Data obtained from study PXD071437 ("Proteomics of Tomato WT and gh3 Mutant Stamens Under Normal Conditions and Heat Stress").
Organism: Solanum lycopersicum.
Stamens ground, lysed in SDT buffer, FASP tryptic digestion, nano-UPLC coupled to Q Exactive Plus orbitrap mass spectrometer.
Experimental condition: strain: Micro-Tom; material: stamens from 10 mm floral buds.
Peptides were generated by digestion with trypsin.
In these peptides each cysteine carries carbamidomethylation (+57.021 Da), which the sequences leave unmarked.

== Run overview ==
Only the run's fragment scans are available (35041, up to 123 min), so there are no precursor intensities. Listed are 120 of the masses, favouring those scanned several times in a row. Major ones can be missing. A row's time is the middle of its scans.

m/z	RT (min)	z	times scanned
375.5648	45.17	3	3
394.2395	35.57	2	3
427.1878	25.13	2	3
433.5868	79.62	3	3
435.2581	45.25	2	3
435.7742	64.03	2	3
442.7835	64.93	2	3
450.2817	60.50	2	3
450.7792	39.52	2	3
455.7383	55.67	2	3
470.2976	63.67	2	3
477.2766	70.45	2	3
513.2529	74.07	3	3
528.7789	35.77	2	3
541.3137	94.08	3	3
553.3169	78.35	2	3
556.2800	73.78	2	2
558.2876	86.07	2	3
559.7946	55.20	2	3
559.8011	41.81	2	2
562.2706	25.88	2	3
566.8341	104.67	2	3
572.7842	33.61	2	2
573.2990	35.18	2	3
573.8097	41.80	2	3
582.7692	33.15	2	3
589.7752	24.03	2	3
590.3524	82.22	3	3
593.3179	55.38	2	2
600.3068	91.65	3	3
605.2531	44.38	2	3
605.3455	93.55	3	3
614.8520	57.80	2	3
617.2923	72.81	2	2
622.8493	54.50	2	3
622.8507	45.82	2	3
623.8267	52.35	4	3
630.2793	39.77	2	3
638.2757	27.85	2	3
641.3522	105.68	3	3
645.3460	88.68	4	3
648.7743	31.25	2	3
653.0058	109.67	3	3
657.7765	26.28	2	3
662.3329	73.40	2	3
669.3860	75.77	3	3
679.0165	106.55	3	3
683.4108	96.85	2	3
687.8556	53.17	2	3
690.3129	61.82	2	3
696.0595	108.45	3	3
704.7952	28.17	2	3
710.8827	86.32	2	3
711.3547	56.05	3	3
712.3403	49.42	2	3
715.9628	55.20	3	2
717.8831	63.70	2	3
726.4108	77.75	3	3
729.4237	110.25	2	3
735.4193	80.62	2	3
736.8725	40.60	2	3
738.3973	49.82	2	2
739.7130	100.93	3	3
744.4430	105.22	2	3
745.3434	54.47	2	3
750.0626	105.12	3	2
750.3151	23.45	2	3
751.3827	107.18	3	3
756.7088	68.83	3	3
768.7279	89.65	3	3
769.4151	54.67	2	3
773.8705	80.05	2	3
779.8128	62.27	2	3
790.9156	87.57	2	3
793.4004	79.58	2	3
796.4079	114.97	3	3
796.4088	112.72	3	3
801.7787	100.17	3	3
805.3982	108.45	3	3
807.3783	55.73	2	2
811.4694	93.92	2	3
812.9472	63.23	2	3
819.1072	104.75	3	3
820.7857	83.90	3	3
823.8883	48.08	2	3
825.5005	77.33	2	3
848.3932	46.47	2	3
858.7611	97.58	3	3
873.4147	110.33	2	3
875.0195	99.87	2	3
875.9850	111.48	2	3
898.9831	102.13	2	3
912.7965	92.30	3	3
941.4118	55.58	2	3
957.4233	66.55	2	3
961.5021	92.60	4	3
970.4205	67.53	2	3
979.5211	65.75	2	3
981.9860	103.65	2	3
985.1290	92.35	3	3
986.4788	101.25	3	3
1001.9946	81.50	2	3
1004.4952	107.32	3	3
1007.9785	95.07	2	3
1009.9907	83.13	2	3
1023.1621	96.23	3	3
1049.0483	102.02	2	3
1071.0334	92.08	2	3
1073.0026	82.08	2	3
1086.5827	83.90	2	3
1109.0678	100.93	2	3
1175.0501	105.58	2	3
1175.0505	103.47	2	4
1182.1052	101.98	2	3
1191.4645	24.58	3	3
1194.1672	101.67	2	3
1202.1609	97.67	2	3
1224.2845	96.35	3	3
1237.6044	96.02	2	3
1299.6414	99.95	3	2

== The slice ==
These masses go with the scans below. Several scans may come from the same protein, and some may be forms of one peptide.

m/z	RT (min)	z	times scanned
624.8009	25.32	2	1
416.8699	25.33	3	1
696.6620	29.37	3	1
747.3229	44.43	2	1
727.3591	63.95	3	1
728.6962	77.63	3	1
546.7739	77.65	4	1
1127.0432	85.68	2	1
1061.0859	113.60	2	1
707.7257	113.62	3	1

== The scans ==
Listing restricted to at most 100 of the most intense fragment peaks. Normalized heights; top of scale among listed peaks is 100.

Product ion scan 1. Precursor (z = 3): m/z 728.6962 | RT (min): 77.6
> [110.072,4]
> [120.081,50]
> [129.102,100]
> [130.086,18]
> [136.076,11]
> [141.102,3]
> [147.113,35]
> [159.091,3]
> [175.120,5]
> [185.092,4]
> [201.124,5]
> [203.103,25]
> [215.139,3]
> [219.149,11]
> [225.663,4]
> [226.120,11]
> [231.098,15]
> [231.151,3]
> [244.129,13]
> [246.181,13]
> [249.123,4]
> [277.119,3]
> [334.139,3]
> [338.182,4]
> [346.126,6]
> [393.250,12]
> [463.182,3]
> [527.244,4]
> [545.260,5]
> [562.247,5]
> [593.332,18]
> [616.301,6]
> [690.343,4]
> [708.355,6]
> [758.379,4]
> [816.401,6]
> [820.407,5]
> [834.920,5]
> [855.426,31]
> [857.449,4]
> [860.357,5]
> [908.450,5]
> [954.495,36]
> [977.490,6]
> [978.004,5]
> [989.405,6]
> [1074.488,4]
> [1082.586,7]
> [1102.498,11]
Sequence: TEDKAAEDELKVFDAEFVK - secure
Source protein: SKP1-like protein (A0A3Q7EUH6)
Peak identities: y1 +K = 147.113 | y2 +V = 246.181 | y3 +F = 393.250 | y5 +AE = 593.332 | y6 +D = 708.355 | y7 +F = 855.426 | y8 +V = 954.495 | y9 +K = 1082.586 | y14++ = 820.407 | y17++ +DKA = 977.490 | b2 +TE = 231.098 | b3 +D = 346.126 | b5 +KA = 545.260 | b6 +A = 616.301 | b8 +ED = 860.357 | b9 +E = 989.405 | b10 +L = 1102.498 | y1-H2O = 129.102 | y1-NH3 = 130.086 | y6-H2O = 690.343 | b5-H2O = 527.244 | a2 = 203.103 | int DK = 244.129 | int EF-CO = 249.123 | int EF = 277.119 | int FDA = 334.139 | int FDAE = 463.182 | Imm-F = 120.081

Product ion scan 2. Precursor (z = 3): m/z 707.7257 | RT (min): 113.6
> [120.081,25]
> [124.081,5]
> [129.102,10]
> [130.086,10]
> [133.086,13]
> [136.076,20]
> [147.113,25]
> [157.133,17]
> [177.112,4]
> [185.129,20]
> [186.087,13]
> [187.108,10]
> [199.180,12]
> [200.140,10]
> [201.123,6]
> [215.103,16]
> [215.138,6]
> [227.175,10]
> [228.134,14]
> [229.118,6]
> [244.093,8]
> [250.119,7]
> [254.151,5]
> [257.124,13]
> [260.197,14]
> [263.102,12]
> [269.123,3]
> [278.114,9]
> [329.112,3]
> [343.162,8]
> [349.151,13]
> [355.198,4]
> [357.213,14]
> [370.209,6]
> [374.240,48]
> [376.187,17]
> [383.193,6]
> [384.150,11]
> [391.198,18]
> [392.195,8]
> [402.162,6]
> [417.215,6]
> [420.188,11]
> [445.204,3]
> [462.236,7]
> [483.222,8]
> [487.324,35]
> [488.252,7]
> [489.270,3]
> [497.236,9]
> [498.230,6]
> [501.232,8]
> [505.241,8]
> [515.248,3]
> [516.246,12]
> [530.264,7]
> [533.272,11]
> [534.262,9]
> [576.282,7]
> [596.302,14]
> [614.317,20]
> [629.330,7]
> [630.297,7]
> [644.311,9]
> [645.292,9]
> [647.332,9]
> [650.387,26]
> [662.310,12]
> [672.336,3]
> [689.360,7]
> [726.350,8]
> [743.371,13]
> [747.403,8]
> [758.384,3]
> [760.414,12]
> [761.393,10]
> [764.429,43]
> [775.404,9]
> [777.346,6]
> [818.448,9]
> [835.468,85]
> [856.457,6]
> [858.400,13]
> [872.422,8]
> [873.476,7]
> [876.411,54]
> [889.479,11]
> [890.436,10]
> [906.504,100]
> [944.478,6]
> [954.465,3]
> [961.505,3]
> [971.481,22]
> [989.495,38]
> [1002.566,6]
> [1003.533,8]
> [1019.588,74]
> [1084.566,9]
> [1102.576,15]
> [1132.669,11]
Sequence: VDQGTLFDLILAANYLNIK - secure
Source protein: SKP1-like protein (A0A3Q7EUH6)
Peak identities: y1 +K = 147.113 | y2 +I = 260.197 | y3 +N = 374.240 | y4 +L = 487.324 | y5 +Y = 650.387 | y6 +N = 764.429 | y7 +A = 835.468 | y8 +A = 906.504 | y9 +L = 1019.588 | y10 +I = 1132.669 | b2 +VD = 215.103 | b3 +Q = 343.162 | b5 +GT = 501.232 | b6 +L = 614.317 | b8 +FD = 876.411 | b9 +L = 989.495 | b10 +I = 1102.576 | y1-H2O = 129.102 | y1-NH3 = 130.086 | y3-NH3 = 357.213 | y6-NH3 = 747.403 | y7-NH3 = 818.448 | y8-NH3 = 889.479 | y9-NH3 = 1002.566 | b5-H2O = 483.222 | b6-H2O = 596.302 | b7-H2O = 743.371 | b8-H2O = 858.400 | b9-H2O = 971.481 | b10-H2O = 1084.566 | a2 = 187.108 | a9 = 961.505 | int LA-CO = 157.133 | int LA = 185.129 | int QG = 186.087 | int LI-CO = 199.180 | int LN-CO = 200.140 | int DL-CO = 201.123 | int TL = 215.138 | int LI = 227.175 | int LN = 228.134 | int DL = 229.118 | int DQ = 244.093 | int NY-CO = 250.119 | int AAN = 257.124 | int FD = 263.102 | int NY = 278.114 | int ANY = 349.151 | int LAAN = 370.209 | int LFD = 376.187 | int NYL = 391.198 | int DQGT = 402.162 | int AANY = 420.188 | int ANYL = 462.236 | int LFDL = 489.270 | int NYLN = 505.241 | Imm-F = 120.081 | Imm-Y = 136.076

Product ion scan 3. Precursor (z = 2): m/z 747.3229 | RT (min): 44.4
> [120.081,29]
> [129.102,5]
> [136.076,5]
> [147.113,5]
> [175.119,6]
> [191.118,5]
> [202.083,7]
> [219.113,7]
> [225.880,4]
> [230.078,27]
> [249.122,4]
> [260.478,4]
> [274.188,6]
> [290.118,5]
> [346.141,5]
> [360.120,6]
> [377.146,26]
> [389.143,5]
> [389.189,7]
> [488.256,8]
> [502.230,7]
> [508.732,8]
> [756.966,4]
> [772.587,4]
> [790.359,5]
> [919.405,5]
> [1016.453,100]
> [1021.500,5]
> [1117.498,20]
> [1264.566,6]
Sequence: NDFTPEEEEEVR - secure
Source protein: SKP1-like protein (A0A3Q7EUH6)
Peak identities: y1 +R = 175.119 | y2 +V = 274.188 | y6 = 790.359 | y7 +E = 919.405 | y8 +P = 1016.453 | y8++ = 508.732 | y9 +T = 1117.498 | y10 +F = 1264.566 | b2 +ND = 230.078 | b3 +F = 377.146 | b3-NH3 = 360.120 | a2 = 202.083 | int FT = 249.122 | Imm-F = 120.081

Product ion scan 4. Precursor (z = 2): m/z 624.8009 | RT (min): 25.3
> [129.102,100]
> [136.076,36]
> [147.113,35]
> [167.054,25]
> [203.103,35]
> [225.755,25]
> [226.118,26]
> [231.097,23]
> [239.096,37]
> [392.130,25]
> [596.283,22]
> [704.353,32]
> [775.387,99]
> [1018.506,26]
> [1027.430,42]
Sequence: TEDKAAEDELK - probable
Source protein: SKP1-like protein (A0A3Q7EUH6)
Peak identities: y1 +K = 147.113 | y6 = 704.353 | y7 +A = 775.387 | y9 +DK = 1018.506 | b2 +TE = 231.097 | y1-H2O = 129.102 | a2 = 203.103

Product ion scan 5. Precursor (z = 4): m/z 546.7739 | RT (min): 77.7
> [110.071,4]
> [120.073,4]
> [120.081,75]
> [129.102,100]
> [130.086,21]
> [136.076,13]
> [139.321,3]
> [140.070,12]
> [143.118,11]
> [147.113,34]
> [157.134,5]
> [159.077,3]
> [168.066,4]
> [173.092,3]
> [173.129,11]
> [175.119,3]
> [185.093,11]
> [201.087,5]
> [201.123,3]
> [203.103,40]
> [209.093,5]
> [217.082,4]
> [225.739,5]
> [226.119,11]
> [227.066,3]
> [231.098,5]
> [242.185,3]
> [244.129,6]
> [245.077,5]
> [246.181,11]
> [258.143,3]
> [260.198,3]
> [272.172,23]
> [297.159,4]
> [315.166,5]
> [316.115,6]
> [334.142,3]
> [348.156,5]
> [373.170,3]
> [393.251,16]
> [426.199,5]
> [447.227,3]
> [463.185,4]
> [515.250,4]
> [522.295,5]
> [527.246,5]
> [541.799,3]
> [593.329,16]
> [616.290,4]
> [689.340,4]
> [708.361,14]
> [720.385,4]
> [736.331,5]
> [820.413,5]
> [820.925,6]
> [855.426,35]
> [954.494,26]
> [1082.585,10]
Same neutral mass as scan 1, at another charge and at about the same time. Recurring here: that scan's y2, y3, y5, y6, y7, y8, y9 and y14++.
Sequence: TEDKAAEDELKVFDAEFVK - secure
Source protein: SKP1-like protein (A0A3Q7EUH6)
Peak identities: y1 +K = 147.113 | y2 +V = 246.181 | y3 +F = 393.251 | y4 +E = 522.295 | y5 +A = 593.329 | y6 +D = 708.361 | y7 +F = 855.426 | y8 +V = 954.494 | y9 +K = 1082.585 | y9++ = 541.799 | y12++ +DEL = 720.385 | y14++ +AE = 820.413 | b2 +TE = 231.098 | b6 = 616.290 | b7++ +E = 373.170 | y1-H2O = 129.102 | y1-NH3 = 130.086 | b5-H2O = 527.246 | a2 = 203.103 | int AE-CO = 173.092 | int AE = 201.087 | int ED-CO = 217.082 | int ED-H2O = 227.066 | int LK = 242.185 | int DK = 244.129 | int ED = 245.077 | int DKA = 315.166 | int AED = 316.115 | int FDA = 334.142 | int AEF = 348.156 | int AEFV = 447.227 | int FDAE = 463.185 | Imm-F = 120.081

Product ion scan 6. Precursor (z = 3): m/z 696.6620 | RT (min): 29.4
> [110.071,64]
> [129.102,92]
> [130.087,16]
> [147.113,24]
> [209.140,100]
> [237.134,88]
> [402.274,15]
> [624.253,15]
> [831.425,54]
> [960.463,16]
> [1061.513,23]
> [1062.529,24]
Sequence: HVEEESTSKTEGADADAALK - probable
Source protein: SKP1-like protein (A0A3Q7EUH6)
Peak identities: y1 +K = 147.113 | y4 +AAL = 402.274 | y9 = 831.425 | y10 +E = 960.463 | y11 +T = 1061.513 | b2 +HV = 237.134 | b5 +EEE = 624.253 | y1-H2O = 129.102 | y1-NH3 = 130.087 | a2 = 209.140 | Imm-H = 110.071

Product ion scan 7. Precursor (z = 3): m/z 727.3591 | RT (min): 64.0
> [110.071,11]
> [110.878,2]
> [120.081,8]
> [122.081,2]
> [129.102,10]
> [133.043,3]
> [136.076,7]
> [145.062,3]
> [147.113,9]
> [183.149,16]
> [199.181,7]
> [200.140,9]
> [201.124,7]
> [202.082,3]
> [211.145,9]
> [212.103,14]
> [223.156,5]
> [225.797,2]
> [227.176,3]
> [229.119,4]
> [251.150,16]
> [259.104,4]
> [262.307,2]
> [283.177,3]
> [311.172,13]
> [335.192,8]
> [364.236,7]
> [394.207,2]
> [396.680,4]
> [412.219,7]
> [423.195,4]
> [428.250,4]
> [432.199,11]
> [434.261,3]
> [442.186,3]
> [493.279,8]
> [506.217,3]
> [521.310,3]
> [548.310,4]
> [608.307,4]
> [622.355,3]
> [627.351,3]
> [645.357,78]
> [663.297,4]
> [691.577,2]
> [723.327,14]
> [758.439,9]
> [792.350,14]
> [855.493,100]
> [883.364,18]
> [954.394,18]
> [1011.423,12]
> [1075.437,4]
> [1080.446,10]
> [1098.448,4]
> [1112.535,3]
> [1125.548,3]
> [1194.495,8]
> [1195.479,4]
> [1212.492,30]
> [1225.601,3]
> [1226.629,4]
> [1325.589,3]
Sequence: HLIEDDCAGSNIPLPNVTSK - secure
Source protein: SKP1-like protein (A0A3Q7EUH6)
Peak identities: y1 +K = 147.113 | y3 +TS = 335.192 | y4 +V = 434.261 | y5 +N = 548.310 | y6 +P = 645.357 | y7 +L = 758.439 | y8 +P = 855.493 | y8++ = 428.250 | b2 +HL = 251.150 | b3 +I = 364.236 | b4 +E = 493.279 | b5 +D = 608.307 | b6 +D = 723.327 | b7 +C = 883.364 | b7++ = 442.186 | b8 +A = 954.394 | b9 +G = 1011.423 | b9++ = 506.217 | b10 +S = 1098.448 | b11 +N = 1212.492 | b12 +I = 1325.589 | b12++ = 663.297 | y1-H2O = 129.102 | y6-H2O = 627.351 | b10-H2O = 1080.446 | b11-H2O = 1194.495 | b11-NH3 = 1195.479 | a2 = 223.156 | int GS = 145.062 | int IP-CO = 183.149 | int LI-CO = 199.181 | int VT = 201.124 | int SN = 202.082 | int IP = 211.145 | int PN = 212.103 | int LI = 227.176 | int GSN = 259.104 | int PNV = 311.172 | int SNIP = 412.219 | int PLPNV = 521.310 | int PLPNVT = 622.355 | Imm-H = 110.071 | Imm-C(cam) = 133.043

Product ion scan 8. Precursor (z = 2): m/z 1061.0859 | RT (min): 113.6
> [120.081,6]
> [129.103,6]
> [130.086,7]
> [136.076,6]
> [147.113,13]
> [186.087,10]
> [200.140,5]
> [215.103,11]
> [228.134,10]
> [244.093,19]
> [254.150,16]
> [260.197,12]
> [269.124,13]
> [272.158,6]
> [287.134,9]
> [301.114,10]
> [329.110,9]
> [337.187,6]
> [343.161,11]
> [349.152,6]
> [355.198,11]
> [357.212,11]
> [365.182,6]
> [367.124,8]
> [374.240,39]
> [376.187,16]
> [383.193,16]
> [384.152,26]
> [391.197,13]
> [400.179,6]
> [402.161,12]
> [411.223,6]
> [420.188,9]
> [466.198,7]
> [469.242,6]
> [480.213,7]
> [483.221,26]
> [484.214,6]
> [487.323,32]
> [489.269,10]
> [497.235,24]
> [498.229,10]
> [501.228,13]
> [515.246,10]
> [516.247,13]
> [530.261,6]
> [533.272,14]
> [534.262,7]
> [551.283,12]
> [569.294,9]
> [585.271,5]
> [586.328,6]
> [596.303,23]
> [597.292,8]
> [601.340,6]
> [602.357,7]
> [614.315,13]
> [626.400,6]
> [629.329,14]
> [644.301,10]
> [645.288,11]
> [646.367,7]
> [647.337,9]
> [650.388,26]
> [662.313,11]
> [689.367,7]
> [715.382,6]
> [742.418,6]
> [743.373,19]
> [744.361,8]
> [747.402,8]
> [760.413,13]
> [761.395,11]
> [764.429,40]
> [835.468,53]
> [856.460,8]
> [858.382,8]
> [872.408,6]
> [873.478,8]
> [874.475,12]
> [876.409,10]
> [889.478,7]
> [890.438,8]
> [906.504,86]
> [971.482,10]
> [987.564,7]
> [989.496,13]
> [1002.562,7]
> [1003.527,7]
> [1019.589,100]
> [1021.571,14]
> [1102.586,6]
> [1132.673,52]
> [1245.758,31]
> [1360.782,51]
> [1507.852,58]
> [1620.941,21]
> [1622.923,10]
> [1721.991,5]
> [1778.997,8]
Same neutral mass as scan 2, in a different charge state and at about the same time. The peaks in common include scan 2's y3, y4, y5, y6, y7, y8, y9 and y10.
Sequence: VDQGTLFDLILAANYLNIK - secure
Source protein: SKP1-like protein (A0A3Q7EUH6)
Peak identities: y1 +K = 147.113 | y2 +I = 260.197 | y3 +N = 374.240 | y4 +L = 487.323 | y5 +Y = 650.388 | y6 +N = 764.429 | y7 +A = 835.468 | y8 +A = 906.504 | y9 +L = 1019.589 | y10 +I = 1132.673 | y11 +L = 1245.758 | y12 +D = 1360.782 | y13 +F = 1507.852 | y14 +L = 1620.941 | y15 +T = 1721.991 | y16 +G = 1778.997 | b2 +VD = 215.103 | b3 +Q = 343.161 | b4 +G = 400.179 | b5 +T = 501.228 | b6 +L = 614.315 | b8 +FD = 876.409 | b9 +L = 989.496 | b10 +I = 1102.586 | y1-H2O = 129.103 | y1-NH3 = 130.086 | y3-NH3 = 357.212 | y6-NH3 = 747.402 | y8-NH3 = 889.478 | y9-NH3 = 1002.562 | b5-H2O = 483.221 | b6-H2O = 596.303 | b6-NH3 = 597.292 | b7-H2O = 743.373 | b7-NH3 = 744.361 | b9-H2O = 971.482 | int QG = 186.087 | int LN-CO = 200.140 | int LN = 228.134 | int DQ = 244.093 | int GTL-H2O = 254.150 | int QGT-H2O = 269.124 | int GTL = 272.158 | int QGT = 287.134 | int DQG = 301.114 | int ANY = 349.152 | int LFD = 376.187 | int NYL = 391.197 | int DQGT = 402.161 | int AANY = 420.188 | int LFDL = 489.269 | Imm-F = 120.081 | Imm-Y = 136.076

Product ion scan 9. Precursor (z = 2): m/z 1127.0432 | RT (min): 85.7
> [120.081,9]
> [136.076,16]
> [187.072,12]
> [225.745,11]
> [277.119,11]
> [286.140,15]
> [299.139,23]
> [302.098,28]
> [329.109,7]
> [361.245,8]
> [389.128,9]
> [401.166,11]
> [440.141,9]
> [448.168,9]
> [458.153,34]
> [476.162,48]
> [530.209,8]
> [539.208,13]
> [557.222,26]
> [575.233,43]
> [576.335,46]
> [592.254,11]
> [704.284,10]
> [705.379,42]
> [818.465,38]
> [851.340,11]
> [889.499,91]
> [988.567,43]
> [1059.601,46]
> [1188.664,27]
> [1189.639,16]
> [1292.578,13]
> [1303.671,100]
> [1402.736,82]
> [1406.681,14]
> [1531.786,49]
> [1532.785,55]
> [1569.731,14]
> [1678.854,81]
Sequence: SSDGEVFEVDEAVALESQTIK - secure
Source protein: SKP1-like protein (A0A3Q7EUH6)
Peak identities: y3 +TIK = 361.245 | y5 +SQ = 576.335 | y6 +E = 705.379 | y7 +L = 818.465 | y8 +A = 889.499 | y9 +V = 988.567 | y10 +A = 1059.601 | y11 +E = 1188.664 | y12 +D = 1303.671 | y13 +V = 1402.736 | y14 +E = 1531.786 | y15 +F = 1678.854 | b5 = 476.162 | b6 +V = 575.233 | b8 +FE = 851.340 | b4-H2O = 329.109 | b5-H2O = 458.153 | b6-H2O = 557.222 | b7-H2O = 704.284 | a5 = 448.168 | int GE = 187.072 | int FE = 277.119 | int GEV = 286.140 | int DGE = 302.098 | int SDGE = 389.128 | int DGEV = 401.166 | Imm-F = 120.081 | y14 M+1 = 1532.785

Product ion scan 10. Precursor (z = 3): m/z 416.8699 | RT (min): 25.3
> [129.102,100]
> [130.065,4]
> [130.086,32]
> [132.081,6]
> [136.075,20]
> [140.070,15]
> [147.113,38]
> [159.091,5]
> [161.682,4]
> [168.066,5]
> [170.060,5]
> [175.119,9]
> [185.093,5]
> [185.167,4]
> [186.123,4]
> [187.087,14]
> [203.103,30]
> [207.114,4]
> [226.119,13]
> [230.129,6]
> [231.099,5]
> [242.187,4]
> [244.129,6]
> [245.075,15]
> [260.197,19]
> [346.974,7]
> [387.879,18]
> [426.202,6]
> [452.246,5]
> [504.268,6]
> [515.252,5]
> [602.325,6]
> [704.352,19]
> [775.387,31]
Same neutral mass as scan 4, in a different charge state and at about the same time. The peaks in common include that scan's b2, y1, y6 and y7.
Sequence: TEDKAAEDELK - secure
Source protein: SKP1-like protein (A0A3Q7EUH6)
Peak identities: y1 +K = 147.113 | y2 +L = 260.197 | y4 +DE = 504.268 | y6 +AE = 704.352 | y7 +A = 775.387 | y8++ +K = 452.246 | b2 +TE = 231.099 | y1-H2O = 129.102 | y1-NH3 = 130.086 | y2-H2O = 242.187 | a2 = 203.103

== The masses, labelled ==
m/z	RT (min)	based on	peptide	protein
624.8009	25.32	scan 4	TEDKAAEDELK	SKP1-like protein (A0A3Q7EUH6)
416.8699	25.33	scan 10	TEDKAAEDELK	SKP1-like protein (A0A3Q7EUH6)
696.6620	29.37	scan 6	HVEEESTSKTEGADADAALK	SKP1-like protein (A0A3Q7EUH6)
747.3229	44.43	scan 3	NDFTPEEEEEVR	SKP1-like protein (A0A3Q7EUH6)
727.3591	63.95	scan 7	HLIEDDCAGSNIPLPNVTSK	SKP1-like protein (A0A3Q7EUH6)
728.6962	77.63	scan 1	TEDKAAEDELKVFDAEFVK	SKP1-like protein (A0A3Q7EUH6)
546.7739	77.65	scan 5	TEDKAAEDELKVFDAEFVK	SKP1-like protein (A0A3Q7EUH6)
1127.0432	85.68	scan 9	SSDGEVFEVDEAVALESQTIK	SKP1-like protein (A0A3Q7EUH6)
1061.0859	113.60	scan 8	VDQGTLFDLILAANYLNIK	SKP1-like protein (A0A3Q7EUH6)
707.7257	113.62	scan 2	VDQGTLFDLILAANYLNIK	SKP1-like protein (A0A3Q7EUH6)

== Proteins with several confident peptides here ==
- Scans 1, 2, 3, 4, 5, 6, 7, 8, 9 and 10: 7 peptides of SKP1-like protein (A0A3Q7EUH6). These scans cover residues 63-82, 149-189, 208-245 and 275-286 of its 294 residues.